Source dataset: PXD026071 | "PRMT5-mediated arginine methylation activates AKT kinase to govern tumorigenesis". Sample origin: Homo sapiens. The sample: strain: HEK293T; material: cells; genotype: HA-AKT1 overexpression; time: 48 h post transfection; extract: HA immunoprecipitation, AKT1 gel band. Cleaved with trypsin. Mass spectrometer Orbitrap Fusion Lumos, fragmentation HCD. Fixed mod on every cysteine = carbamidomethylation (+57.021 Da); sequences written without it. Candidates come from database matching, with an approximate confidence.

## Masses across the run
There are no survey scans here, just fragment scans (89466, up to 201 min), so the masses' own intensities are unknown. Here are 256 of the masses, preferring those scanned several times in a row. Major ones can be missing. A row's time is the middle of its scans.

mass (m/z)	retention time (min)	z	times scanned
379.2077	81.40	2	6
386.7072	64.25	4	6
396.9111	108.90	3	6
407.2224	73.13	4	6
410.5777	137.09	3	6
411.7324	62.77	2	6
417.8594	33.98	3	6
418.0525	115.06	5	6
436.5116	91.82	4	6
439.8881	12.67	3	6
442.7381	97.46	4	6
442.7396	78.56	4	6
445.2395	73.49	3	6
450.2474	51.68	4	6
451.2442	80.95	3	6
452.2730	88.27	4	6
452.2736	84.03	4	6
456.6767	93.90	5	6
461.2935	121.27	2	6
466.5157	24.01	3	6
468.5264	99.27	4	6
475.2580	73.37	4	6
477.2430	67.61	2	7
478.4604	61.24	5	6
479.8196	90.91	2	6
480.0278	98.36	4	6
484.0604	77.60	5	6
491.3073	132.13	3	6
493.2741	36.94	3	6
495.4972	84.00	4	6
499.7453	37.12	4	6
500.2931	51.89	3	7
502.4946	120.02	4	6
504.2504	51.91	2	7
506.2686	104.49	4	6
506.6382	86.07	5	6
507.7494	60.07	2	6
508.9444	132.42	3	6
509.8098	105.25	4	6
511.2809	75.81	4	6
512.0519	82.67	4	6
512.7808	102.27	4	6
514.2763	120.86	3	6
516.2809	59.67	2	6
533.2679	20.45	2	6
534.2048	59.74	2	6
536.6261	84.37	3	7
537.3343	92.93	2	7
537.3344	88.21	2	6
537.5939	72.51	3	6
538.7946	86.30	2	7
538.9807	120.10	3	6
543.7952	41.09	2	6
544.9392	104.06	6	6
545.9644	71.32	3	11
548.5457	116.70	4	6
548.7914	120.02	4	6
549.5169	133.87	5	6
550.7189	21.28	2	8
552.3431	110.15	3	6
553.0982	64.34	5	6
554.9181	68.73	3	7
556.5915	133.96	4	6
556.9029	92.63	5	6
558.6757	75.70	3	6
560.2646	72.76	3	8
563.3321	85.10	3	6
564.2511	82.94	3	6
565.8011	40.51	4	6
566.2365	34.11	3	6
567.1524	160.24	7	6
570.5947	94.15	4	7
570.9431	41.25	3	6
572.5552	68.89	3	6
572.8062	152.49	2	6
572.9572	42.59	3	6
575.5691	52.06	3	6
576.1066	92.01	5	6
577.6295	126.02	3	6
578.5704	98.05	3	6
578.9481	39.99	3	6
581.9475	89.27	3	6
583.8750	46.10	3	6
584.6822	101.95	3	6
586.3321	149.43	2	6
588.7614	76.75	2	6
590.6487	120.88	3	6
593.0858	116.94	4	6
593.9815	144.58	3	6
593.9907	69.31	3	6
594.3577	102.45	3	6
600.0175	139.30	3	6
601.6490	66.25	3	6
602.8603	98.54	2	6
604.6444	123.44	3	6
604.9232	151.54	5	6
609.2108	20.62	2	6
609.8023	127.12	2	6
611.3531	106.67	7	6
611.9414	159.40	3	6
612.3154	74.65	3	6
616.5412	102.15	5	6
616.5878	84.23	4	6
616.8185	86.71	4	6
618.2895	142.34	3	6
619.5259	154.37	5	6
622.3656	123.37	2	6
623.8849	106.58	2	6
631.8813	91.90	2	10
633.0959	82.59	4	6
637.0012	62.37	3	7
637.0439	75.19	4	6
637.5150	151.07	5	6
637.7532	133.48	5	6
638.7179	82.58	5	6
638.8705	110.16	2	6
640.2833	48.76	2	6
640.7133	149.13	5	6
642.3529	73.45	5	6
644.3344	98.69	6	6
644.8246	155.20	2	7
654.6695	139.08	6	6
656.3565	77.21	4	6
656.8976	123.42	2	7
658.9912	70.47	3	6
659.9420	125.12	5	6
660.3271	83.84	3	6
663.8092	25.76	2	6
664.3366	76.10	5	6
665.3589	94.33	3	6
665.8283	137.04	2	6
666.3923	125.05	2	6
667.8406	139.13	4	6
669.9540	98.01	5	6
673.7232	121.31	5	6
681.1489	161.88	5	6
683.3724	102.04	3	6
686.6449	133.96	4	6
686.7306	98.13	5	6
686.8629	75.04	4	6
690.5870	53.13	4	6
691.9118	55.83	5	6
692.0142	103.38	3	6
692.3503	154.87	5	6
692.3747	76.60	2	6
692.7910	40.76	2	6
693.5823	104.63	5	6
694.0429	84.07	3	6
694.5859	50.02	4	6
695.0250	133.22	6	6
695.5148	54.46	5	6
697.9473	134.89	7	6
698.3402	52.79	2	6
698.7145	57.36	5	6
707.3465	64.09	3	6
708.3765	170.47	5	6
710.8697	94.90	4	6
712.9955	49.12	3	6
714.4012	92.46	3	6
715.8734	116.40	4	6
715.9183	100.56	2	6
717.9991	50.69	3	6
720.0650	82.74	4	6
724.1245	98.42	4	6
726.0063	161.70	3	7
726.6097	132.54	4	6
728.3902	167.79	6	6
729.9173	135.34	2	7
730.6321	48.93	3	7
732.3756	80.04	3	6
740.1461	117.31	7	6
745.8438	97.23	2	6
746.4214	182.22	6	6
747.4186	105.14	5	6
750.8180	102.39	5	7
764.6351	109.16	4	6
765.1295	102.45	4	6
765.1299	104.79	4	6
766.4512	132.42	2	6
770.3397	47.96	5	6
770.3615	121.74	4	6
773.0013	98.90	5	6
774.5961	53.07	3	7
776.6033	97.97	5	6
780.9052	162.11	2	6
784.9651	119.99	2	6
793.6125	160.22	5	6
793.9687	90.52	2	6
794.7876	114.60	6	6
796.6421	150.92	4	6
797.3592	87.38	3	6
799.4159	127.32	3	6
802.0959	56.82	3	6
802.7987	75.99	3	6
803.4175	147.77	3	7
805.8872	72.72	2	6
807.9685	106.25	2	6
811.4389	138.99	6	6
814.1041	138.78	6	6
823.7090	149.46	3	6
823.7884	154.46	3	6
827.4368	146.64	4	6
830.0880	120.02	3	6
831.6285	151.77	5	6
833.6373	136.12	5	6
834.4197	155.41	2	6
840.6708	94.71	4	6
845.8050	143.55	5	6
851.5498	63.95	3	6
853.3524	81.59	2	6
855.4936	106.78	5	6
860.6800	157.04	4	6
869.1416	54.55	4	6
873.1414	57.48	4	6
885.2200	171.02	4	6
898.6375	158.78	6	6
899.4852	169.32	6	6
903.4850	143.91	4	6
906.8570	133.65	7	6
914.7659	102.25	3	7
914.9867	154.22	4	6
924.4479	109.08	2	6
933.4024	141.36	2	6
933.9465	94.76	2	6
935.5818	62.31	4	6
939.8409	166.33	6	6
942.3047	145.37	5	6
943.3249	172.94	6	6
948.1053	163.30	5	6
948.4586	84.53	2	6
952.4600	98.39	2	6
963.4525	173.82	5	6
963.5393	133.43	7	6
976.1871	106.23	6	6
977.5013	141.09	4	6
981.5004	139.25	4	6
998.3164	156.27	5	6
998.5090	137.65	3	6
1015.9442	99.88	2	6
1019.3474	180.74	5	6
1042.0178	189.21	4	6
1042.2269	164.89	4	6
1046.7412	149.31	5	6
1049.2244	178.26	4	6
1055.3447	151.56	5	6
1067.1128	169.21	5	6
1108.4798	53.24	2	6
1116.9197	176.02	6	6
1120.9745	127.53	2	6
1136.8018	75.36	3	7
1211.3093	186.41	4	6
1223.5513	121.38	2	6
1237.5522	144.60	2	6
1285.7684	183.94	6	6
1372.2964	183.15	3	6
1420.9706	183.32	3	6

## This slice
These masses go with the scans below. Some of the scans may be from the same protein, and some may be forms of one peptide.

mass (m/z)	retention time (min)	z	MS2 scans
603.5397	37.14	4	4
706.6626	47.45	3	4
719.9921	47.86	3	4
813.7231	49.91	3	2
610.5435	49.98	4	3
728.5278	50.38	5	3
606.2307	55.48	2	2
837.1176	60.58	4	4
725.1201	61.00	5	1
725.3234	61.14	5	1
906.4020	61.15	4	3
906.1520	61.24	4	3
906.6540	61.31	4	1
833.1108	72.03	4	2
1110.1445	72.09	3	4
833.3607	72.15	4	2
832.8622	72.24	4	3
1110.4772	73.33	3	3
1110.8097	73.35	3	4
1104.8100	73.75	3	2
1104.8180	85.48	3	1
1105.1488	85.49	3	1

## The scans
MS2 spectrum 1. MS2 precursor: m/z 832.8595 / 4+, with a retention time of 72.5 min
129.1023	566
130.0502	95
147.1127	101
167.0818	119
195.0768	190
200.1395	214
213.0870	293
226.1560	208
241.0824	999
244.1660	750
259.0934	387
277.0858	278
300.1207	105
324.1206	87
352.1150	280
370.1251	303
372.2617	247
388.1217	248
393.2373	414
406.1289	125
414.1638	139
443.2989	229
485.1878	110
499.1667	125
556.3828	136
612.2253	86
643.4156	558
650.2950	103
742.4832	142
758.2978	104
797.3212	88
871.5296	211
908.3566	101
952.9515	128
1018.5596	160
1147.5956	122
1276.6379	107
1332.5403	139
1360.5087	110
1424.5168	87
Matches:
1. (pyro)-QEEEEM(ox)DFRSGSPSDNSGAEEM(ox)EVSLAKPK (prob. 0.99)
Fragment matches: 241.08 b2, 244.17 y2, 129.10 y1-H2O, 643.42 y6, 259.09 internal EE, 370.13 b3, 213.09 a2, 352.12 b3-H2O, 277.09 internal EM(ox), 372.26 y3, 443.30 y4, 200.14 internal AK, 871.53 y8, 226.16 y2-H2O, 1018.56 y9, 742.48 y7, 414.16 internal PSDN, 556.38 y5, 952.95 y18^2, 406.13 internal EEM(ox), 499.17 b4, 1147.60 y10, 1276.64 y11, 300.12 internal PSD, 147.11 y1, 1424.52 b12

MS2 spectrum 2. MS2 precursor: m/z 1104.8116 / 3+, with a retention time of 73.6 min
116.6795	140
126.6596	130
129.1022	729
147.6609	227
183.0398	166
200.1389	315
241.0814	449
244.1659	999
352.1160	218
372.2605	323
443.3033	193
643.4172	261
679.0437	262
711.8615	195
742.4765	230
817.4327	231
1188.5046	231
Matches:
1. (pyro)-QEEEEM(ox)DFRSGSPSDNSGAEEMEVSLAKPK (prob. 0.40)
2. (pyro)-QEEEEMDFRSGSPSDNSGAEEM(ox)EVSLAKPK (prob. 0.20)
Too few site-determining ions to place the modification firmly.
Fragment matches (best match): 244.17 y2, 129.10 y1-H2O, 241.08 b2, 372.26 y3, 200.14 internal AK, 643.42 y6, 742.48 y7, 352.12 b3-H2O, 443.30 y4

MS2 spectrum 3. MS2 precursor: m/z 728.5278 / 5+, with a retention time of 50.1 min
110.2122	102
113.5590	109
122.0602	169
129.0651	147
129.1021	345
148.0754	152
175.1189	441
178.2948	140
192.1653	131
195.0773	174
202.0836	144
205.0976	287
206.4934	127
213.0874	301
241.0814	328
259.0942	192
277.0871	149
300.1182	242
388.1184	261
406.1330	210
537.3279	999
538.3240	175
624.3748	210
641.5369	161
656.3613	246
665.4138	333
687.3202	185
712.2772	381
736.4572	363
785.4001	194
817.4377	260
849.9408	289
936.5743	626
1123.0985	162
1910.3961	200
Matches:
1. QEEEEM(ox)DFRSGSPSDNSGAEEM(ox)EVSLAKPKHR (prob. 0.60)
Fragment matches: 537.33 y4, 936.57 y8, 175.12 y1, 712.28 b12-H2O^2, 736.46 y6, 665.41 y5, 241.08 b2-NH3, 656.36 y11^2, 300.12 internal PSD, 785.40 y13^2, 259.09 internal EE, 277.09 internal EM(ox), 129.07 internal GA, 202.08 internal NS

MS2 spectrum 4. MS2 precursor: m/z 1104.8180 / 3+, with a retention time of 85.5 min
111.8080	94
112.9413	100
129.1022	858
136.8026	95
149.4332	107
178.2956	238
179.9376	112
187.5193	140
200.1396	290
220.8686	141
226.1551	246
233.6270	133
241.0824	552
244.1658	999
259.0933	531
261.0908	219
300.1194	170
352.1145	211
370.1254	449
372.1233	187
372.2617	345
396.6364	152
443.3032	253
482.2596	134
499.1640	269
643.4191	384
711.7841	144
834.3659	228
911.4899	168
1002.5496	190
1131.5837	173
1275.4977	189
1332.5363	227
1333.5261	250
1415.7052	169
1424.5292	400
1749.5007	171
Compared with scan 1, this peptide measures about 15.98 Da lighter. The peaks in common include scan 1's b2, b3, b4, b12, y2, y3, y4 and y6.
Matches:
1. (pyro)-QEEEEM(ox)DFRSGSPSDNSGAEEMEVSLAKPK (prob. 0.85)
Fragment matches: 244.17 y2, 129.10 y1-H2O, 241.08 b2, 259.09 internal EE, 370.13 b3, 1424.53 b12, 643.42 y6, 372.26 y3, 200.14 internal AK, 499.16 b4, 443.30 y4, 226.16 y2-H2O, 261.09 internal EM, 352.11 b3-H2O, 300.12 internal PSD

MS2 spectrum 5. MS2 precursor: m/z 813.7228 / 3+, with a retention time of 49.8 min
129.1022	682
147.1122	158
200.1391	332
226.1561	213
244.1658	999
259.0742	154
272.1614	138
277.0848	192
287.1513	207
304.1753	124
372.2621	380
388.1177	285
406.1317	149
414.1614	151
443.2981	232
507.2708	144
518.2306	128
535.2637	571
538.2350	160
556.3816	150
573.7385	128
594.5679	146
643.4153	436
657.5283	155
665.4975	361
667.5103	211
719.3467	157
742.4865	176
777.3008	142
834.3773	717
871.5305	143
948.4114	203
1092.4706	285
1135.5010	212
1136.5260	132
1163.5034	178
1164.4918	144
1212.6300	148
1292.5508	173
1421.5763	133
Against scan 4, this peptide measures about 873.29 Da lighter. Recurring here: that scan's y2, y3, y4 and y6.
Matches:
1. FRSGSPSDNSGAEEM(ox)EVSLAKPK (prob. 0.99)
Fragment matches: 244.17 y2, 834.38 b8, 129.10 y1-H2O, 535.26 b5, 643.42 y6, 372.26 y3, 200.14 internal AK, 1092.47 b11, 443.30 y4, 226.16 y2-H2O, 287.15 b2-NH3, 948.41 b9, 277.08 internal EM(ox), 1163.50 b12, 742.49 y7, 1292.55 b13, 538.24 b11-NH3^2, 147.11 y1, 719.35 b7, 259.07 internal EM(ox)-H2O, 414.16 internal PSDN, 556.38 y5, 507.27 a5, 871.53 y8, 272.16 internal SLA, 1421.58 b14, 573.74 b12-NH3^2, 518.23 b10^2, 304.18 b2

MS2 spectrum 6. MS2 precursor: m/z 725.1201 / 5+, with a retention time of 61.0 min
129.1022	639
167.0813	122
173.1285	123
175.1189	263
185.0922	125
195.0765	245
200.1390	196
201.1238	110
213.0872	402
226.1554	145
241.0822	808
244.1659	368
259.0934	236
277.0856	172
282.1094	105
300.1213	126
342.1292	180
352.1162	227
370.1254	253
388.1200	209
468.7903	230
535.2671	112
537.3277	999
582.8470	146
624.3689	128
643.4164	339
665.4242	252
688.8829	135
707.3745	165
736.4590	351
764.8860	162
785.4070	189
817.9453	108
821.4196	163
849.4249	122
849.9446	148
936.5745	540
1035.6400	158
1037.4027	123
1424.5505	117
Compared with scan 1, this peptide measures about 293.16 Da heavier. Shared peaks include that scan's b2 and b3. Shifted by that mass: scan 1's y2 to 537.33 (y4 here), y3 to 665.42 (y5 here), y4 to 736.46 (y6 here), y6 to 936.57 (y8 here), y7 to 1035.64 (y9 here).
Matches:
1. (pyro)-QEEEEM(ox)DFRSGSPSDNSGAEEM(ox)EVSLAKPKHR (prob. 0.90)
Fragment matches: 537.33 y4, 241.08 b2, 936.57 y8, 213.09 a2, 736.46 y6, 175.12 y1, 370.13 b3, 665.42 y5, 259.09 internal EE, 468.79 y8^2, 352.12 b3-H2O, 200.14 internal AK, 785.41 y13^2, 342.13 a3, 277.09 internal EM(ox), 1035.64 y9, 582.85 y10^2, 226.16 internal KP, 300.12 internal PSD, 185.09 internal SP, 173.13 internal SL-CO, 167.08 internal SP-H2O, 201.12 internal SL, 282.11 internal PSD-H2O

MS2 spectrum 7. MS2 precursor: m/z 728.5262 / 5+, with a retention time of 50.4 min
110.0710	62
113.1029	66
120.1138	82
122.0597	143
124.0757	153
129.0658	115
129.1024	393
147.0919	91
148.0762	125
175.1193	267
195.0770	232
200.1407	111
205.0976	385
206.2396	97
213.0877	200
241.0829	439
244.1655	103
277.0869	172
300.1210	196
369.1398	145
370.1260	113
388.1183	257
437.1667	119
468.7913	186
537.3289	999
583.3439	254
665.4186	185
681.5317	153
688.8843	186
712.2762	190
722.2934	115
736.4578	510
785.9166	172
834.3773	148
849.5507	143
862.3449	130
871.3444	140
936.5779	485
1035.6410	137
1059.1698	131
Relative to scan 6, this peptide measures about 17.03 Da heavier. Recurring here: that scan's y1, y4, y5, y6, y8, y8^2 and y9.
Matches:
1. QEEEEM(ox)DFRSGSPSDNSGAEEM(ox)EVSLAKPKHR (prob. 0.60)
Fragment matches: 537.33 y4, 736.46 y6, 936.58 y8, 241.08 b2-NH3, 175.12 y1, 300.12 internal PSD, 712.28 b12-H2O^2, 468.79 y8^2, 665.42 y5, 277.09 internal EM(ox), 369.14 b3-H2O, 849.55 y7, 1035.64 y9, 129.07 internal GA, 370.13 b3-NH3, 200.14 internal AK, 110.07 Imm-H

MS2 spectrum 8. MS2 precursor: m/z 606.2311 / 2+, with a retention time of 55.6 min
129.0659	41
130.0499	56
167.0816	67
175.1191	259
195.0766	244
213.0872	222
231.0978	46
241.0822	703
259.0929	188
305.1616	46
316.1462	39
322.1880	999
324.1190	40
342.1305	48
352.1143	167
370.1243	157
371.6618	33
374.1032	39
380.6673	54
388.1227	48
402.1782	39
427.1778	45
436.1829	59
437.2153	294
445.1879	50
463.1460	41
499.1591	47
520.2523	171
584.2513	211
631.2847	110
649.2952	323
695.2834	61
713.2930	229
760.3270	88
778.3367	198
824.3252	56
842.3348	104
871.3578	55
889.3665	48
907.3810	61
Compared with scan 6, the neutral mass is about 2410.12 Da lighter. Recurring here: scan 6's b2, b3 and y1.
Matches:
1. (pyro)-QEEEEM(ox)DFR (prob. 0.99)
Fragment matches: 322.19 y2, 241.08 b2, 649.30 y5-CH4SO, 437.22 y3, 175.12 y1, 713.29 y5, 213.09 a2, 584.25 y4, 778.34 y6-CH4SO, 259.09 internal EE, 520.25 y4-CH4SO, 352.11 b3-H2O, 370.12 b3, 842.33 y6, 907.38 y7-CH4SO, 695.28 y5-H2O, 824.33 y6-H2O, 342.13 a3, 231.10 internal EE-CO, 305.16 y2-NH3

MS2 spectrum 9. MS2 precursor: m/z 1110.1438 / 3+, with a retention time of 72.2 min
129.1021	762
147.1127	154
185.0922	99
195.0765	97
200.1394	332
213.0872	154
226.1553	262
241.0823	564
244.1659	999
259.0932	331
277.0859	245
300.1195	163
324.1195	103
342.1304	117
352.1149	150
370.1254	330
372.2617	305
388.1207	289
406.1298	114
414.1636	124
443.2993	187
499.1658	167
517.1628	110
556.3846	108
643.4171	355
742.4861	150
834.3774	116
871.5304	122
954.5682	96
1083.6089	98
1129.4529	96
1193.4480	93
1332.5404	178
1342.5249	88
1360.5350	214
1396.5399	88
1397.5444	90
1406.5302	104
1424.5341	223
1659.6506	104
Same neutral mass as scan 1, at another charge and at about the same time. The peaks in common include scan 1's y1, y2, y3, y4, y5, y6, y7 and y8.
Matches:
1. (pyro)-QEEEEM(ox)DFRSGSPSDNSGAEEM(ox)EVSLAKPK (prob. 0.90)
Fragment matches: 244.17 y2, 129.10 y1-H2O, 241.08 b2, 643.42 y6, 200.14 internal AK, 259.09 internal EE, 370.13 b3, 372.26 y3, 388.12 internal EEM(ox)-H2O, 226.16 y2-H2O, 277.09 internal EM(ox), 1424.53 b12, 1360.54 b12-CH4SO, 443.30 y4, 499.17 b4, 300.12 internal PSD, 213.09 a2, 147.11 y1, 352.11 b3-H2O, 742.49 y7, 414.16 internal PSDN, 871.53 y8, 342.13 a3, 406.13 internal EEM(ox), 556.38 y5, 1406.53 b12-H2O, 1659.65 b15-CH4SO, 185.09 internal SP, 1083.61 y10-CH4SO, 954.57 y9-CH4SO, 1129.45 b9-CH4SO, 1193.45 b9, 1397.54 a12 iso1, 1396.54 a12

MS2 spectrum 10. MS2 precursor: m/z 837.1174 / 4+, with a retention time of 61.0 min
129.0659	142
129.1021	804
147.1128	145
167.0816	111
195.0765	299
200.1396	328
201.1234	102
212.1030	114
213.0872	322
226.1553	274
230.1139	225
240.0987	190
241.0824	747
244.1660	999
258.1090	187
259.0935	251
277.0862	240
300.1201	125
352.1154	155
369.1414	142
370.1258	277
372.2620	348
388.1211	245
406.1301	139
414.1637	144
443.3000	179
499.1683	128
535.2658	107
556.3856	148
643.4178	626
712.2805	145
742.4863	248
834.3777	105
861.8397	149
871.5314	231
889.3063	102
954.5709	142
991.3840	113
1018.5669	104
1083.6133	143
Compared with scan 9, this peptide measures about 17.03 Da heavier. Recurring here: scan 9's y1, y2, y3, y4, y5, y6, y7 and y8. Shifted by that mass: scan 9's b2 to 258.11.
Matches:
1. QEEEEM(ox)DFRSGSPSDNSGAEEM(ox)EVSLAKPK (prob. 0.90)
Fragment matches: 244.17 y2, 129.10 y1-H2O, 241.08 b2-NH3, 643.42 y6, 372.26 y3, 200.14 internal AK, 370.13 b3-NH3, 226.16 y2-H2O, 259.09 internal EE, 742.49 y7, 388.12 internal EEM(ox)-H2O, 277.09 internal EM(ox), 871.53 y8, 230.11 a2, 240.10 b2-H2O, 258.11 b2, 443.30 y4, 861.84 b15-H2O^2, 556.39 y5, 712.28 b12-H2O^2, 147.11 y1, 414.16 internal PSDN, 1083.61 y10-CH4SO, 369.14 b3-H2O, 129.07 internal GA, 954.57 y9-CH4SO, 406.13 internal EEM(ox), 499.17 b4-NH3, 300.12 internal PSD, 991.38 b18-NH3^2, 1018.57 y9, 201.12 internal SL

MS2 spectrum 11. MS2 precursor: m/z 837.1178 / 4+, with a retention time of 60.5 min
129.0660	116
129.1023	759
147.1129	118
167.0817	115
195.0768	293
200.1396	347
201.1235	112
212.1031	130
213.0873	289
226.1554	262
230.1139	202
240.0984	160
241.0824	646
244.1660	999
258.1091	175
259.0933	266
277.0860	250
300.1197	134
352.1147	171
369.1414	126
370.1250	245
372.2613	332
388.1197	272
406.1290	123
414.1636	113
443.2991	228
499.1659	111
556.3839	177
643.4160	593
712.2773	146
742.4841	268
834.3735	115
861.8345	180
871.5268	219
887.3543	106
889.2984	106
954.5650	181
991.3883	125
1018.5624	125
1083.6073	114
Same precursor as scan 10. Shared peaks include scan 10's y2, y3, y4, y5, y6, y7, y8 and y9.
Matches:
1. QEEEEM(ox)DFRSGSPSDNSGAEEM(ox)EVSLAKPK (prob. 0.90)
Fragment matches: 244.17 y2, 129.10 y1-H2O, 241.08 b2-NH3, 643.42 y6, 200.14 internal AK, 372.26 y3, 388.12 internal EEM(ox)-H2O, 742.48 y7, 259.09 internal EE, 226.16 y2-H2O, 277.09 internal EM(ox), 370.13 b3-NH3, 443.30 y4, 871.53 y8, 230.11 a2, 954.57 y9-CH4SO, 861.83 b15-H2O^2, 556.38 y5, 258.11 b2, 240.10 b2-H2O, 712.28 b12-H2O^2, 300.12 internal PSD, 369.14 b3-H2O, 1018.56 y9, 406.13 internal EEM(ox), 147.11 y1, 129.07 internal GA, 1083.61 y10-CH4SO, 414.16 internal PSDN, 201.12 internal SL, 499.17 b4-NH3, 889.30 b7-H2O

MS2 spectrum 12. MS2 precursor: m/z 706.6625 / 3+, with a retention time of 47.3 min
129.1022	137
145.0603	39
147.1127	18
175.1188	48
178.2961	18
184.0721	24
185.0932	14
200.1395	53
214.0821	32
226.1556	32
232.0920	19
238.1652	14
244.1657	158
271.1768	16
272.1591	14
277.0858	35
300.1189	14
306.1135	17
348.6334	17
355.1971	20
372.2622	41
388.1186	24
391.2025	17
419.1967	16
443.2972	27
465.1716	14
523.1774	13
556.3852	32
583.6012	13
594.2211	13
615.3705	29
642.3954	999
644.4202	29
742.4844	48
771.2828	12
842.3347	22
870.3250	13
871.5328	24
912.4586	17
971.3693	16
Relative to scan 5, the neutral mass is about 321.18 Da lighter. Shared peaks include scan 5's y1, y2, y3, y4, y5, y7 and y8. Shifted by that mass: scan 5's b11 to 771.28 (b9 here), b12 to 842.33 (b10 here), b13 to 971.37 (b11 here).
Matches:
1. SGSPSD(-h2o)NSGAEEM(ox)EVSLAKPK (prob. 0.55)
2. SGSPSDNS(-h2o)GAEEM(ox)EVSLAKPK (prob. 0.15)
3. SGSPS(-h2o)DNSGAEEM(ox)EVSLAKPK (prob. 0.15)
Too few site-determining ions to place the modification firmly.
Fragment matches (best match): 244.17 y2, 129.10 y1-H2O, 742.48 y7, 372.26 y3, 145.06 b2, 556.39 y5, 214.08 b3-H2O, 226.16 y2-H2O, 443.30 y4, 871.53 y8, 842.33 b10, 232.09 b3, 147.11 y1, 971.37 b11, 272.16 internal SLA, 771.28 b9

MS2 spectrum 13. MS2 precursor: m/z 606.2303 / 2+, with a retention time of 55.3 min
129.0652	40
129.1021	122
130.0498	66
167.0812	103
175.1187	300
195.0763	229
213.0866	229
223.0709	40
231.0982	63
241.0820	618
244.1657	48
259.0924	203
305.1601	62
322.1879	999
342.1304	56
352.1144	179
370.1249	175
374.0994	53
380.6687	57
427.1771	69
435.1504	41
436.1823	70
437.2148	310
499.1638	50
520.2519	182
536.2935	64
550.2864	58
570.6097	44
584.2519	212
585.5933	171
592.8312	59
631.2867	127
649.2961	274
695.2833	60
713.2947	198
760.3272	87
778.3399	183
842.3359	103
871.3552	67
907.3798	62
The same precursor as scan 8 and at about the same time. The peaks in common include scan 8's b2, b3, y1, y2, y3, y4, y5 and y6.
Matches:
1. (pyro)-QEEEEM(ox)DFR (prob. 0.99)
Fragment matches: 322.19 y2, 241.08 b2, 437.21 y3, 175.12 y1, 649.30 y5-CH4SO, 213.09 a2, 584.25 y4, 259.09 internal EE, 713.29 y5, 778.34 y6-CH4SO, 520.25 y4-CH4SO, 352.11 b3-H2O, 370.12 b3, 842.34 y6, 231.10 internal EE-CO, 305.16 y2-NH3, 907.38 y7-CH4SO, 695.28 y5-H2O, 342.13 a3, 499.16 b4, 223.07 b2-H2O

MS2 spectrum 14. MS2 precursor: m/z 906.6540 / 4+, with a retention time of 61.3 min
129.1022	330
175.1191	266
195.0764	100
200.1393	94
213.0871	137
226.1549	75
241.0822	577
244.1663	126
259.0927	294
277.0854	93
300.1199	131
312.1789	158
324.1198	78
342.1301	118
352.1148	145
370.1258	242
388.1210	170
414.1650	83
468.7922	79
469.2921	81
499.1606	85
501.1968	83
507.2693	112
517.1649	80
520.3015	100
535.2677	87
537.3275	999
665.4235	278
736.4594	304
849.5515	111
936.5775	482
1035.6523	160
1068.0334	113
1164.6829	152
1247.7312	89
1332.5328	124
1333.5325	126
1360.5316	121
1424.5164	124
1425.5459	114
Compared with scan 6, this peptide measures about 2.02 Da heavier. The peaks in common include that scan's y1, y4, y5, y6, y8, y8^2 and y9.
Matches:
1. Q(deam)EEEEMDFRSGSPSDNSGAEEM(ox)EVSLAKPKHR (prob. 0.75)
2. QEEEEMDFRSGSPSDN(deam)SGAEEM(ox)EVSLAKPKHR (prob. 0.10)
Fragment matches (best match): 537.33 y4, 241.08 b2-H2O, 936.58 y8, 736.46 y6, 259.09 b2, 665.42 y5, 175.12 y1, 370.13 b3-H2O, 1035.65 y9, 312.18 y2, 1164.68 y10, 300.12 internal PSD, 849.55 y7, 520.30 y4-NH3, 200.14 internal AK, 277.09 internal EM(ox), 1247.73 y11-CH4SO, 501.20 internal PSDNS, 414.17 internal PSDN, 469.29 y8^2 iso1, 468.79 y8^2, 226.15 internal KP

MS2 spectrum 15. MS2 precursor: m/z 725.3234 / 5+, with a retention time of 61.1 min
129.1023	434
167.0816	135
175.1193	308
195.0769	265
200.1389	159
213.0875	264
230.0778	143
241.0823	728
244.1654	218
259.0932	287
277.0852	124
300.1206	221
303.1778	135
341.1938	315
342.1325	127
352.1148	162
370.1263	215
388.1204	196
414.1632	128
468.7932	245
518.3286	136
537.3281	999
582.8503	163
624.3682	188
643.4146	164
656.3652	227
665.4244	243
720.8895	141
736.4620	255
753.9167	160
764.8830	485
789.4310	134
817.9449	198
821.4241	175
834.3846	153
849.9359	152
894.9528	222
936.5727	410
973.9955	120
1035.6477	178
Against scan 6, this peptide measures about 1.02 Da heavier. Recurring here: scan 6's y1, y4, y5, y6, y8, y8^2, y9 and y10^2.
Matches:
1. QEEEEMDFRSGSPSDNSGAEEM(ox)EVSLAKPKHR (prob. 0.75)
2. QEEEEM(ox)DFRSGSPSDNSGAEEMEVSLAKPKHR (prob. 0.10)
Too few site-determining ions to place the modification firmly.
Fragment matches (best match): 537.33 y4, 241.08 b2-NH3, 936.57 y8, 175.12 y1, 259.09 internal EE, 736.46 y6, 468.79 y8^2, 665.42 y5, 656.37 y11^2, 300.12 internal PSD, 370.13 b3-NH3, 624.37 y11-CH4SO^2, 1035.65 y9, 582.85 y10^2, 200.14 internal AK, 230.08 internal DN, 720.89 y12^2, 518.33 y9^2, 414.16 internal PSDN, 277.09 internal EM(ox)

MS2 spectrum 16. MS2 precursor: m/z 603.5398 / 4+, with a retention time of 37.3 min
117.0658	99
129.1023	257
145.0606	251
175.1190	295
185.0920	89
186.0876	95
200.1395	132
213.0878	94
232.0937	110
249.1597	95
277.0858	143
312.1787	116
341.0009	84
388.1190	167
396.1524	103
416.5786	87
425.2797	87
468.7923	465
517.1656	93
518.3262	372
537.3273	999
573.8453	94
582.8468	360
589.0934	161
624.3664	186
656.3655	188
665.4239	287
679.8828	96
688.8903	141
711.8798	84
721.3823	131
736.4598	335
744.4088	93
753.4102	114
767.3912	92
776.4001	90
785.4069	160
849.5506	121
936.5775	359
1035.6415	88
Matches:
1. SGSPSD(-h2o)NSGAEEM(ox)EVSLAKPKHR (prob. 0.45)
2. SGSPSDNSGAEE(-h2o)M(ox)EVSLAKPKHR (prob. 0.15)
3. SGSPS(-h2o)DNSGAEEM(ox)EVSLAKPKHR (prob. 0.10)
4. SGSPSDNS(-h2o)GAEEM(ox)EVSLAKPKHR (prob. 0.10)
Too few site-determining ions to place the modification firmly.
Fragment matches (best match): 537.33 y4, 468.79 y8^2, 518.33 y9^2, 582.85 y10^2, 936.58 y8, 736.46 y6, 175.12 y1, 665.42 y5, 145.06 b2, 656.37 y11^2, 624.37 y11-CH4SO^2, 785.41 y13^2, 277.09 internal EM(ox), 200.14 internal AK, 849.55 y7, 312.18 y2, 753.41 y13-CH4SO^2, 232.09 b3, 396.15 internal PSD(-h2o)N, 117.07 a2, 573.85 y10-H2O^2, 776.40 y13-H2O^2, 185.09 internal SP, 1035.64 y9, 425.28 y7^2, 711.88 y12-H2O^2

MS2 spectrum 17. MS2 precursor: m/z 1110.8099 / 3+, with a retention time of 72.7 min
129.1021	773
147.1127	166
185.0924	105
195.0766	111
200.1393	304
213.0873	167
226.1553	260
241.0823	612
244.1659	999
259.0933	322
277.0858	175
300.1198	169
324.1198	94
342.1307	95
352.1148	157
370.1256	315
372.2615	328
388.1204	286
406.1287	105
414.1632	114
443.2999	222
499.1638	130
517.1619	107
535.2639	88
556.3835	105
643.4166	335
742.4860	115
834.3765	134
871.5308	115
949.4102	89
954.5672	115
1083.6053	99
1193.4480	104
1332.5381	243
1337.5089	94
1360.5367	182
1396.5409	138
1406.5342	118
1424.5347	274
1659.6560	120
Relative to scan 10, the neutral mass is about 15.03 Da lighter. The peaks in common include that scan's y1, y2, y3, y4, y5, y6, y7 and y8.
Matches:
1. Q(deam)EEEEM(ox)DFRSGSPSDNSGAEEMEVSLAKPK (prob. 0.90)
Fragment matches: 244.17 y2, 129.10 y1-H2O, 241.08 b2-H2O, 643.42 y6, 372.26 y3, 259.09 b2, 370.13 b3-H2O, 200.14 internal AK, 388.12 internal EEM(ox)-H2O, 1424.53 b12-H2O, 226.16 y2-H2O, 443.30 y4, 277.09 internal EM(ox), 300.12 internal PSD, 147.11 y1, 499.16 b4-H2O, 871.53 y8, 742.49 y7, 414.16 internal PSDN, 185.09 internal SP, 556.38 y5, 406.13 internal EEM(ox), 1193.45 b9-H2O, 1337.51 b11-H2O

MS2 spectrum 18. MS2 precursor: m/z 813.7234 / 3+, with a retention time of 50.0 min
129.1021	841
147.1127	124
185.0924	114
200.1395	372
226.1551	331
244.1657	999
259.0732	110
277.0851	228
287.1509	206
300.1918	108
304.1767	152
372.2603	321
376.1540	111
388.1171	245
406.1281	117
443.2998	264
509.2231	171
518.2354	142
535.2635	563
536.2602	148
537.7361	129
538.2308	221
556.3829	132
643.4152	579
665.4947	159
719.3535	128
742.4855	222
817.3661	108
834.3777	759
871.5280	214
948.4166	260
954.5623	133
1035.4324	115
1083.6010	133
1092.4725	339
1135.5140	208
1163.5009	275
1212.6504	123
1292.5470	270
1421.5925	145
The same precursor as scan 5 and at about the same time. Recurring here: scan 5's y1, y2, y3, y4, y5, y6, y7 and y8.
Matches:
1. FRSGSPSDNSGAEEM(ox)EVSLAKPK (prob. 0.99)
Fragment matches: 244.17 y2, 129.10 y1-H2O, 834.38 b8, 643.42 y6, 535.26 b5, 200.14 internal AK, 1092.47 b11, 226.16 y2-H2O, 372.26 y3, 1163.50 b12, 1292.55 b13, 443.30 y4, 948.42 b9, 388.12 internal EEM(ox)-H2O, 277.09 internal EM(ox), 742.49 y7, 538.23 b11-NH3^2, 871.53 y8, 1135.51 a12, 287.15 b2-NH3, 509.22 b10-H2O^2, 304.18 b2, 1421.59 b14, 518.24 b10^2, 954.56 y9-CH4SO, 1083.60 y10-CH4SO, 556.38 y5, 537.74 b11-H2O^2, 719.35 b7, 147.11 y1, 1212.65 y11-CH4SO, 406.13 internal EEM(ox), 185.09 internal SP, 376.15 internal M(ox)EV, 259.07 internal EM(ox)-H2O, 300.19 internal VSL

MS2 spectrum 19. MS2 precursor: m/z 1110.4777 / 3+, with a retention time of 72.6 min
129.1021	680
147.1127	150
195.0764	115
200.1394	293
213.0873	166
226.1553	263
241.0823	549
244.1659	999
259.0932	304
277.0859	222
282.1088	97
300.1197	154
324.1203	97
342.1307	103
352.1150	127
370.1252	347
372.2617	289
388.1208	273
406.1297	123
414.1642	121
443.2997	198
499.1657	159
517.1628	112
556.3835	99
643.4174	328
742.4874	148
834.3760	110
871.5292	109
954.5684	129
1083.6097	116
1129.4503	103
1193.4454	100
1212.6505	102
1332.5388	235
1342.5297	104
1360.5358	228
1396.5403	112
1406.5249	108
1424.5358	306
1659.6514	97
Against scan 10, the neutral mass is about 16.03 Da lighter. The peaks in common include that scan's y1, y2, y3, y4, y5, y6, y7 and y8.
Matches:
1. QEEEEM(ox)DFRSGSPSDNSGAEEMEVSLAKPK (prob. 0.90)
Fragment matches: 244.17 y2, 129.10 y1-H2O, 241.08 b2-NH3, 370.13 b3-NH3, 643.42 y6, 1424.54 b12-NH3, 259.09 internal EE, 200.14 internal AK, 372.26 y3, 388.12 internal EEM(ox)-H2O, 226.16 y2-H2O, 277.09 internal EM(ox), 443.30 y4, 499.17 b4-NH3, 300.12 internal PSD, 147.11 y1, 742.49 y7, 406.13 internal EEM(ox), 414.16 internal PSDN, 871.53 y8, 1193.45 b9-NH3, 556.38 y5, 282.11 internal PSD-H2O

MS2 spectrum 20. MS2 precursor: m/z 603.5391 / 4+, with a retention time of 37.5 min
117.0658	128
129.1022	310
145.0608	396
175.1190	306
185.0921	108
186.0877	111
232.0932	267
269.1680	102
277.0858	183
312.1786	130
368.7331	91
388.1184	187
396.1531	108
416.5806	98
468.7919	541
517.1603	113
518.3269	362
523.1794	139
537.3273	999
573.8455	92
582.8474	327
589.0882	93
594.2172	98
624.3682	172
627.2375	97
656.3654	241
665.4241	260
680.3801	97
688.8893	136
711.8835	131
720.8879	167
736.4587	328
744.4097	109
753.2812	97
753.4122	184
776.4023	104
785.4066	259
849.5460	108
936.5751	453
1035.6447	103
Against scan 6, the neutral mass is about 1210.44 Da lighter. Shared peaks include scan 6's y4, y5, y6, y8, y8^2, y9, y10^2 and y13^2.
Matches:
1. SGSPSD(-h2o)NSGAEEM(ox)EVSLAKPKHR (prob. 0.60)
2. SGSPS(-h2o)DNSGAEEM(ox)EVSLAKPKHR (prob. 0.15)
3. SGSPSDNS(-h2o)GAEEM(ox)EVSLAKPKHR (prob. 0.10)
Too few site-determining ions to place the modification firmly.
Fragment matches (best match): 537.33 y4, 468.79 y8^2, 936.58 y8, 145.06 b2, 518.33 y9^2, 736.46 y6, 582.85 y10^2, 175.12 y1, 232.09 b3, 665.42 y5, 785.41 y13^2, 656.37 y11^2, 753.41 y13-CH4SO^2, 277.09 internal EM(ox), 624.37 y11-CH4SO^2, 720.89 y12^2, 688.89 y12-CH4SO^2, 711.88 y12-H2O^2, 312.18 y2, 117.07 a2, 849.55 y7, 185.09 internal SP, 396.15 internal PSD(-h2o)N, 776.40 y13-H2O^2, 1035.64 y9, 269.17 y4^2, 627.24 b7, 753.28 b9-H2O, 573.85 y10-H2O^2, 368.73 y6^2

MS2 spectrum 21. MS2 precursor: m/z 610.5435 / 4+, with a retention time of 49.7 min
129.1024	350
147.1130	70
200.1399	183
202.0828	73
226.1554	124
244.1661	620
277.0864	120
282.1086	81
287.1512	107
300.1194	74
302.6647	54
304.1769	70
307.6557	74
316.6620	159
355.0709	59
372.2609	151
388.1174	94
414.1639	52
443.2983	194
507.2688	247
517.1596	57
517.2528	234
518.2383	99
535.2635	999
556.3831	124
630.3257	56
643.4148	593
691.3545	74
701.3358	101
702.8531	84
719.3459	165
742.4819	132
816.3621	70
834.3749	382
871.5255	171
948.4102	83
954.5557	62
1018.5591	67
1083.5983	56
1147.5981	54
Same neutral mass as scan 5, at another charge and at about the same time. Shared peaks include that scan's y1, y2, y3, y4, y5, y6, y7 and y8.
Matches:
1. FRSGSPSDNSGAEEM(ox)EVSLAKPK (prob. 0.99)
Fragment matches: 535.26 b5, 244.17 y2, 643.41 y6, 834.37 b8, 129.10 y1-H2O, 507.27 a5, 517.25 b5-H2O, 443.30 y4, 200.14 internal AK, 871.53 y8, 719.35 b7, 316.66 b6^2, 372.26 y3, 742.48 y7, 226.16 y2-H2O, 556.38 y5, 277.09 internal EM(ox), 287.15 b2-NH3, 701.34 b7-H2O, 702.85 y13^2, 948.41 b9, 282.11 internal PSD-H2O, 307.66 b6-H2O^2, 300.12 internal PSD, 691.35 a7, 202.08 internal NS, 816.36 b8-H2O, 147.11 y1, 304.18 b2, 1018.56 y9, 1083.60 y10-CH4SO, 1147.60 y10, 414.16 internal PSDN

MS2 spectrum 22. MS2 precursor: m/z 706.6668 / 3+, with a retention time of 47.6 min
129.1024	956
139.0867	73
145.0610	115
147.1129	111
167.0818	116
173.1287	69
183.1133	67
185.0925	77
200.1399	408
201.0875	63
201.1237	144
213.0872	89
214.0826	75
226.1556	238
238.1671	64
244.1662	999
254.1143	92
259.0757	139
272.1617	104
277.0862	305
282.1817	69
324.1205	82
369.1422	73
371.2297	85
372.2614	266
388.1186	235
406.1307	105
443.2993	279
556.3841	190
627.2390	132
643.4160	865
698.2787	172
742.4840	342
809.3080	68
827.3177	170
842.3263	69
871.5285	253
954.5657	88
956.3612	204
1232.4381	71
Against scan 21, this peptide measures about 321.17 Da lighter. Recurring here: that scan's y1, y2, y3, y4, y5, y6, y7 and y8. Shifted by that mass: scan 21's b9 to 627.24 (b7 here).
Matches:
1. SGSPSD(-h2o)NSGAEEM(ox)EVSLAKPK (prob. 0.50)
2. SGS(-h2o)PSDNSGAEEM(ox)EVSLAKPK (prob. 0.10)
3. SGSPS(-h2o)DNSGAEEM(ox)EVSLAKPK (prob. 0.10)
4. SGSPSDNS(-h2o)GAEEM(ox)EVSLAKPK (prob. 0.05)
Too few site-determining ions to place the modification firmly.
Fragment matches (best match): 244.17 y2, 129.10 y1-H2O, 643.42 y6, 200.14 internal AK, 742.48 y7, 277.09 internal EM(ox), 443.30 y4, 372.26 y3, 871.53 y8, 226.16 y2-H2O, 388.12 internal EEM(ox)-H2O, 556.38 y5, 201.12 internal SL, 259.08 internal EM(ox)-H2O, 627.24 b7, 167.08 internal SP-H2O, 145.06 b2, 147.11 y1, 406.13 internal EEM(ox), 272.16 internal SLA, 954.57 y9-CH4SO, 371.23 internal VSLA, 185.09 internal SP, 214.08 b3-H2O, 369.14 internal SPSD(-h2o), 842.33 b10, 173.13 internal SL-CO, 183.11 internal SL-H2O, 201.09 internal AE

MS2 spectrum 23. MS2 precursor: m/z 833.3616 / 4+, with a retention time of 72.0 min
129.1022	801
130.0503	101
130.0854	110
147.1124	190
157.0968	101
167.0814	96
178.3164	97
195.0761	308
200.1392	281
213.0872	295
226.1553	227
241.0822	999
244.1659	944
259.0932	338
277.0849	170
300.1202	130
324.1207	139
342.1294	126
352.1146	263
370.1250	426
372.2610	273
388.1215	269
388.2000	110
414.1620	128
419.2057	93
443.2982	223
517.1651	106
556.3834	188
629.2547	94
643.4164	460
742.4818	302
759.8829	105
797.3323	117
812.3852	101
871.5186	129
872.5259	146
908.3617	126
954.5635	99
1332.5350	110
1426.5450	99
The same neutral mass as scan 17, at another charge. A modification may sit on another residue here, which would move the fragments between the two sites. Recurring here: that scan's y1, y2, y3, y4, y5, y6, y7 and y8.
Matches:
1. Q(deam)EEEEMDFRSGSPSDNSGAEEM(ox)EVSLAKPK (prob. 0.90)
Fragment matches: 241.08 b2-H2O, 244.17 y2, 129.10 y1-H2O, 643.42 y6, 370.13 b3-H2O, 259.09 b2, 742.48 y7, 200.14 internal AK, 372.26 y3, 226.16 y2-H2O, 443.30 y4, 147.11 y1, 556.38 y5, 277.08 internal EM(ox), 300.12 internal PSD, 871.52 y8, 414.16 internal PSDN, 130.09 y1-NH3, 1426.55 b12, 954.56 y9-CH4SO, 419.21 internal DFR

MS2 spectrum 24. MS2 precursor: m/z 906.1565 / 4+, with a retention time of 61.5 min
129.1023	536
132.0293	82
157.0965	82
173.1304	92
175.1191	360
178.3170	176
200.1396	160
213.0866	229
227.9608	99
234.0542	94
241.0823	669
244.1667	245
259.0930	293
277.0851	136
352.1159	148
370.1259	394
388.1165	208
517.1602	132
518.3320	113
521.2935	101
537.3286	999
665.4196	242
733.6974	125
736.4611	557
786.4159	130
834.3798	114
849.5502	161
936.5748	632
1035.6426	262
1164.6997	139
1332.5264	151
The same neutral mass as scan 6, in a different charge state. The peaks in common include scan 6's b2, b3, y1, y4, y5, y6, y8 and y9.
Matches:
1. (pyro)-QEEEEM(ox)DFRSGSPSDNSGAEEM(ox)EVSLAKPKHR (prob. 0.90)
Fragment matches: 537.33 y4, 241.08 b2, 936.57 y8, 736.46 y6, 370.13 b3, 175.12 y1, 259.09 internal EE, 1035.64 y9, 665.42 y5, 213.09 a2, 849.55 y7, 200.14 internal AK, 352.12 b3-H2O, 1164.70 y10, 277.09 internal EM(ox), 518.33 y9^2

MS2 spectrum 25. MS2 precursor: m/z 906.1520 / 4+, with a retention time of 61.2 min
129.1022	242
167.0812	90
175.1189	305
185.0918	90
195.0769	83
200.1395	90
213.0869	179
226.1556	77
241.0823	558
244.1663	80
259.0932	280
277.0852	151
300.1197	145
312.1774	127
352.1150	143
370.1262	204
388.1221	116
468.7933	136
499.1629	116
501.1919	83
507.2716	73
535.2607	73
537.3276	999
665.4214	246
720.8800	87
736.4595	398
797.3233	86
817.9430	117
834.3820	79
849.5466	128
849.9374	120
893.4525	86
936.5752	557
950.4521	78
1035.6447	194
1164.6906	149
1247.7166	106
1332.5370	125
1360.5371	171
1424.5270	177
Same neutral mass as scan 6, at another charge and at about the same time. The peaks in common include scan 6's b3, y1, y4, y5, y6, y8, y8^2 and y9.
Matches:
1. (pyro)-QEEEEM(ox)DFRSGSPSDNSGAEEM(ox)EVSLAKPKHR (prob. 0.90)
Fragment matches: 537.33 y4, 241.08 b2, 936.58 y8, 736.46 y6, 175.12 y1, 259.09 internal EE, 665.42 y5, 370.13 b3, 1035.64 y9, 213.09 a2, 1424.53 b12, 1360.54 b12-CH4SO, 277.09 internal EM(ox), 1164.69 y10, 300.12 internal PSD, 352.12 b3-H2O, 468.79 y8^2, 849.55 y7, 312.18 y2, 499.16 b4, 1247.72 y11-CH4SO, 185.09 internal SP, 167.08 internal SP-H2O, 200.14 internal AK, 720.88 y12^2, 501.19 internal PSDNS, 226.16 internal KP

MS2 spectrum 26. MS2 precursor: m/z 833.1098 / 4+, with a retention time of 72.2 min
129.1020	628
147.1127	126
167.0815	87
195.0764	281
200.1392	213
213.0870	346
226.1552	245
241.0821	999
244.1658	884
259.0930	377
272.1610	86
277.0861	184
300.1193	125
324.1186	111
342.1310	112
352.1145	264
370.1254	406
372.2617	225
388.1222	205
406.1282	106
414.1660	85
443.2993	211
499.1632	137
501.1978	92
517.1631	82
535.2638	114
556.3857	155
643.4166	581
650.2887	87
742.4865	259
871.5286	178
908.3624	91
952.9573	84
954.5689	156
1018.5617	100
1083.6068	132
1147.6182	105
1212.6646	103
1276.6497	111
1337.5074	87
Same neutral mass as scan 19, at another charge and at about the same time. A modification may sit on another residue here, which would move the fragments between the two sites. The peaks in common include that scan's y1, y2, y3, y4, y5, y6, y7 and y8.
Matches:
1. QEEEEMDFRSGSPSDNSGAEEM(ox)EVSLAKPK (prob. 0.90)
Fragment matches: 241.08 b2-NH3, 244.17 y2, 129.10 y1-H2O, 643.42 y6, 370.13 b3-NH3, 259.09 internal EE, 742.49 y7, 226.16 y2-H2O, 372.26 y3, 200.14 internal AK, 443.30 y4, 388.12 internal EEM(ox)-H2O, 277.09 internal EM(ox), 871.53 y8, 954.57 y9-CH4SO, 556.39 y5, 499.16 b4-NH3, 1083.61 y10-CH4SO, 147.11 y1, 300.12 internal PSD, 1276.65 y11, 406.13 internal EEM(ox), 1147.62 y10, 1018.56 y9, 501.20 internal PSDNS, 272.16 internal SLA, 414.17 internal PSDN, 952.96 y18^2

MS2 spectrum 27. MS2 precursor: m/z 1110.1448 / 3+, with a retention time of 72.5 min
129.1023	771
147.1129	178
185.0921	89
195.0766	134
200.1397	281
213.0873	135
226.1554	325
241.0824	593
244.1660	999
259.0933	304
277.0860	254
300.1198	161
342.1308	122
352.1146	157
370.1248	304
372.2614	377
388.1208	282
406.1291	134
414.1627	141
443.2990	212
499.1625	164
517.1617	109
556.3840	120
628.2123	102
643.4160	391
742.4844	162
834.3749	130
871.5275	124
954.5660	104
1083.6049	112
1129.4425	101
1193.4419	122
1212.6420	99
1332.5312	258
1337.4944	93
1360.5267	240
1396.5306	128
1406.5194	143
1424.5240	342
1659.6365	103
The same precursor as scan 9 and at about the same time. The peaks in common include scan 9's y1, y2, y3, y4, y5, y6, y7 and y8.
Matches:
1. (pyro)-QEEEEM(ox)DFRSGSPSDNSGAEEM(ox)EVSLAKPK (prob. 0.99)
Fragment matches: 244.17 y2, 129.10 y1-H2O, 241.08 b2, 643.42 y6, 372.26 y3, 1424.52 b12, 226.16 y2-H2O, 370.12 b3, 259.09 internal EE, 388.12 internal EEM(ox)-H2O, 200.14 internal AK, 277.09 internal EM(ox), 1360.53 b12-CH4SO, 443.30 y4, 147.11 y1, 499.16 b4, 742.48 y7, 300.12 internal PSD, 352.11 b3-H2O, 1406.52 b12-H2O, 414.16 internal PSDN, 213.09 a2, 406.13 internal EEM(ox), 1396.53 a12, 871.53 y8, 342.13 a3, 1193.44 b9, 556.38 y5, 1083.60 y10-CH4SO, 954.57 y9-CH4SO, 1659.64 b15-CH4SO, 628.21 b5, 1129.44 b9-CH4SO, 1212.64 y11-CH4SO, 1337.49 b11, 185.09 internal SP

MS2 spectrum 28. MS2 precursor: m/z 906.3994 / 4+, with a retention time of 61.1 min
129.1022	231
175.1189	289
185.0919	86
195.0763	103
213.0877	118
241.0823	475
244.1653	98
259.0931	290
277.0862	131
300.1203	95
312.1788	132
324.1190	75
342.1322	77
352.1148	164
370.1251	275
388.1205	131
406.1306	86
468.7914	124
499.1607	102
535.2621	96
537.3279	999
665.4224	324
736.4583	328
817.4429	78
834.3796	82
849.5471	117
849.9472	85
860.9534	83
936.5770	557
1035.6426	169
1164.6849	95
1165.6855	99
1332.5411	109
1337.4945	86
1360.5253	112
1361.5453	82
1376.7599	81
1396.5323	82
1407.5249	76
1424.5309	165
Against scan 24, this peptide measures about 0.97 Da heavier. The peaks in common include scan 24's y1, y4, y5, y6, y7, y8, y9 and y10.
Matches:
1. QEEEEM(ox)DFRSGSPSDNSGAEEMEVSLAKPKHR (prob. 0.85)
Fragment matches: 537.33 y4, 936.58 y8, 241.08 b2-NH3, 736.46 y6, 665.42 y5, 259.09 internal EE, 175.12 y1, 370.13 b3-NH3, 1035.64 y9, 1424.53 b12-NH3, 312.18 y2, 277.09 internal EM(ox), 388.12 internal EEM(ox)-H2O, 468.79 y8^2, 849.55 y7, 1165.69 y10 iso1, 1164.68 y10, 300.12 internal PSD, 185.09 internal SP, 406.13 internal EEM(ox), 1337.49 b11-NH3

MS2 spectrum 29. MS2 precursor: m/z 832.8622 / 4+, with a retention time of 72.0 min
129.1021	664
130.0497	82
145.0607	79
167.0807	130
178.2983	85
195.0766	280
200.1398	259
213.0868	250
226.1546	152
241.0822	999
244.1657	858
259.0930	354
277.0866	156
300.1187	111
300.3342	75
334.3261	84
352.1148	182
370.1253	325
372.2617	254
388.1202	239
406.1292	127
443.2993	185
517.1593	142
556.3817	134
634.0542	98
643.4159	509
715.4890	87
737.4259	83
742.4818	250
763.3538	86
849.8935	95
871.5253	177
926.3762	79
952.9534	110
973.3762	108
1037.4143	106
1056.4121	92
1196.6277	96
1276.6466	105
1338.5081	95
The same neutral mass as scan 27, at another charge. Recurring here: that scan's b3, y2, y3, y4, y5, y6, y7 and y8.
Matches:
1. (pyro)-QEEEEM(ox)DFRSGSPSDNSGAEEM(ox)EVSLAKPK (prob. 0.90)
Fragment matches: 241.08 b2, 244.17 y2, 129.10 y1-H2O, 643.42 y6, 259.09 internal EE, 370.13 b3, 200.14 internal AK, 372.26 y3, 213.09 a2, 742.48 y7, 388.12 internal EEM(ox)-H2O, 443.30 y4, 352.11 b3-H2O, 871.53 y8, 277.09 internal EM(ox), 226.15 y2-H2O, 556.38 y5, 406.13 internal EEM(ox), 300.12 internal PSD, 952.95 y18^2, 1276.65 y11, 145.06 internal SG

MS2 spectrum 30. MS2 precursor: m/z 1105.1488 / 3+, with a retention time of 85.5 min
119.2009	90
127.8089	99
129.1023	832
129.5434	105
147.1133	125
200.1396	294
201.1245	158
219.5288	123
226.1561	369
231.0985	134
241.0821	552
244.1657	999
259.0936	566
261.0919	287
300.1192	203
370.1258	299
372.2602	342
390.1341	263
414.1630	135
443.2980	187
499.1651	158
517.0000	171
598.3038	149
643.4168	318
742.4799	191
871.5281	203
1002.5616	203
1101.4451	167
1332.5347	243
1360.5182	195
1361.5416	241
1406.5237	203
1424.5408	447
Relative to scan 26, this peptide measures about 15.99 Da lighter. Shared peaks include scan 26's y1, y2, y3, y4, y6, y7 and y8. Moved by the same mass: scan 26's y9 to 1002.56.
Matches:
1. QEEEEMDFRSGSPSDNSGAEEMEVSLAKPK (prob. 0.90)
Fragment matches: 244.17 y2, 129.10 y1-H2O, 241.08 b2-NH3, 226.16 y2-H2O, 372.26 y3, 643.42 y6, 370.13 b3-NH3, 390.13 internal EEM, 871.53 y8, 1002.56 y9, 300.12 internal PSD, 742.48 y7, 443.30 y4, 499.17 b4-NH3, 414.16 internal PSDN, 147.11 y1

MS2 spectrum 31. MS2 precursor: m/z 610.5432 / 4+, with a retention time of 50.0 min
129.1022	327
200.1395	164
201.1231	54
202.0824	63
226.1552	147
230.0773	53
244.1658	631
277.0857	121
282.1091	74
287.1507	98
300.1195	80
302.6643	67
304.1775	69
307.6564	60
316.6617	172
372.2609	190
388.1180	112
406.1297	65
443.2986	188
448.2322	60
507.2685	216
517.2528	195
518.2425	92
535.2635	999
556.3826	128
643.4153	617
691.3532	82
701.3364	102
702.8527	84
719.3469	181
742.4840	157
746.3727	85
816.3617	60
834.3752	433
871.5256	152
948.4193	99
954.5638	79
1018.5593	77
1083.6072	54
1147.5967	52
Same precursor as scan 21 and at about the same time. The peaks in common include that scan's y4, y5, y6, y7, y8, y9, y10 and y13^2.
Matches:
1. FRSGSPSDNSGAEEM(ox)EVSLAKPK (prob. 0.99)
Fragment matches: 535.26 b5, 244.17 y2, 643.42 y6, 834.38 b8, 129.10 y1-H2O, 507.27 a5, 517.25 b5-H2O, 372.26 y3, 443.30 y4, 719.35 b7, 316.66 b6^2, 200.14 internal AK, 742.48 y7, 871.53 y8, 226.16 y2-H2O, 556.38 y5, 277.09 internal EM(ox), 388.12 internal EEM(ox)-H2O, 701.34 b7-H2O, 948.42 b9, 287.15 b2-NH3, 746.37 y14^2, 702.85 y13^2, 691.35 a7, 300.12 internal PSD, 954.56 y9-CH4SO, 1018.56 y9, 282.11 internal PSD-H2O, 304.18 b2, 406.13 internal EEM(ox), 202.08 internal NS, 448.23 b4, 307.66 b6-H2O^2, 816.36 b8-H2O, 1083.61 y10-CH4SO, 201.12 internal SL, 230.08 internal DN, 1147.60 y10

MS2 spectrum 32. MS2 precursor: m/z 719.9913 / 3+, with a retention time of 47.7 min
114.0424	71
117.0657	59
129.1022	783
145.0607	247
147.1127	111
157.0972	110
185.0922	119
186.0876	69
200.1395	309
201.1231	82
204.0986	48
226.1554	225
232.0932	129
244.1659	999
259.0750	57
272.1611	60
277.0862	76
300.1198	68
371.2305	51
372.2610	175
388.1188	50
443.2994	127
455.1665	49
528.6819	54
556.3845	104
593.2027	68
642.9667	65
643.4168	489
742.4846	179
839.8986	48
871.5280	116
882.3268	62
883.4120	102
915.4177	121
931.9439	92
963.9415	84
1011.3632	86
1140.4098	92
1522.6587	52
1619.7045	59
Against scan 31, the neutral mass is about 281.19 Da lighter. The peaks in common include that scan's y2, y3, y4, y5, y6, y7 and y8.
Matches:
1. SGSPSDNSGAEEM(ox)EVSLAKPK with a sodium ion in place of a proton (+21.982 Da); the site is not settled (prob. 0.90)
Fragment matches: 244.17 y2, 129.10 y1-H2O, 643.42 y6, 200.14 internal AK, 145.06 b2, 226.16 y2-H2O, 742.48 y7, 372.26 y3, 232.09 b3, 443.30 y4, 915.42 y17^2, 185.09 internal SP, 871.53 y8, 147.11 y1, 157.10 internal SP-CO, 556.38 y5, 883.41 y17-CH4SO^2, 931.94 y18-CH4SO^2, 1140.41 b12, 1011.36 b11, 963.94 y18^2, 201.12 internal SL, 277.09 internal EM(ox), 642.97 y18^3, 882.33 b10, 272.16 internal SLA, 117.07 a2, 259.08 internal EM(ox)-H2O, 371.23 internal VSLA, 204.10 a3

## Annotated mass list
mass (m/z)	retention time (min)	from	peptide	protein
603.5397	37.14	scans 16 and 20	SGSPSD(-h2o)NSGAEEM(ox)EVSLAKPKHR (uncertain)	AKT1, if the peptide is right
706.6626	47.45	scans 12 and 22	SGSPSD(-h2o)NSGAEEM(ox)EVSLAKPK (uncertain)	AKT1, if the peptide is right
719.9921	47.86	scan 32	SGSPSDNSGAEEM(ox)EVSLAKPK with a sodium ion in place of a proton (+21.982 Da) (unlocalised)	AKT1
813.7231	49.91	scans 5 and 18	FRSGSPSDNSGAEEM(ox)EVSLAKPK	AKT1
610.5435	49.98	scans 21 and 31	FRSGSPSDNSGAEEM(ox)EVSLAKPK	AKT1
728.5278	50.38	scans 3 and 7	QEEEEM(ox)DFRSGSPSDNSGAEEM(ox)EVSLAKPKHR (uncertain)	AKT1, if the peptide is right
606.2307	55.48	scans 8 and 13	(pyro)-QEEEEM(ox)DFR	AKT1
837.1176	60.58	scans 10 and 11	QEEEEM(ox)DFRSGSPSDNSGAEEM(ox)EVSLAKPK	AKT1
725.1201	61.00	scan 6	(pyro)-QEEEEM(ox)DFRSGSPSDNSGAEEM(ox)EVSLAKPKHR	AKT1
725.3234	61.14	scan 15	QEEEEMDFRSGSPSDNSGAEEM(ox)EVSLAKPKHR (site uncertain)	AKT1
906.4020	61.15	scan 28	QEEEEM(ox)DFRSGSPSDNSGAEEMEVSLAKPKHR	AKT1
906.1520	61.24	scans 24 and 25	(pyro)-QEEEEM(ox)DFRSGSPSDNSGAEEM(ox)EVSLAKPKHR	AKT1
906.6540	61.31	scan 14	Q(deam)EEEEMDFRSGSPSDNSGAEEM(ox)EVSLAKPKHR (uncertain)	AKT1
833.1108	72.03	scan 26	QEEEEMDFRSGSPSDNSGAEEM(ox)EVSLAKPK	AKT1
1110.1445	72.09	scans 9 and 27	(pyro)-QEEEEM(ox)DFRSGSPSDNSGAEEM(ox)EVSLAKPK	AKT1
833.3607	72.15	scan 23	Q(deam)EEEEMDFRSGSPSDNSGAEEM(ox)EVSLAKPK	AKT1
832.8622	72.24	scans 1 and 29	(pyro)-QEEEEM(ox)DFRSGSPSDNSGAEEM(ox)EVSLAKPK	AKT1
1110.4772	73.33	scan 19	QEEEEM(ox)DFRSGSPSDNSGAEEMEVSLAKPK	AKT1
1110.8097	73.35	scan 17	Q(deam)EEEEM(ox)DFRSGSPSDNSGAEEMEVSLAKPK	AKT1
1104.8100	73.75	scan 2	(pyro)-QEEEEM(ox)DFRSGSPSDNSGAEEMEVSLAKPK (only a guess)	AKT1, if the peptide is right
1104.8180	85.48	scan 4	(pyro)-QEEEEM(ox)DFRSGSPSDNSGAEEMEVSLAKPK	AKT1
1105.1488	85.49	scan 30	QEEEEMDFRSGSPSDNSGAEEMEVSLAKPK	AKT1

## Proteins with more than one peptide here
- Scans 1, 4, 5, 6, 8, 9, 10, 11, 13, 14, 15, 16, 17, 18, 19, 21, 23, 24, 25, 26, 27, 28, 29, 30, 31 and 32: 6 peptides of RAC-alpha serine/threonine-protein kinase (AKT1, P31749). These scans cover residues 113-144 of its 480 residues. Scans 2, 3, 7, 12, 20 and 22 may belong here too.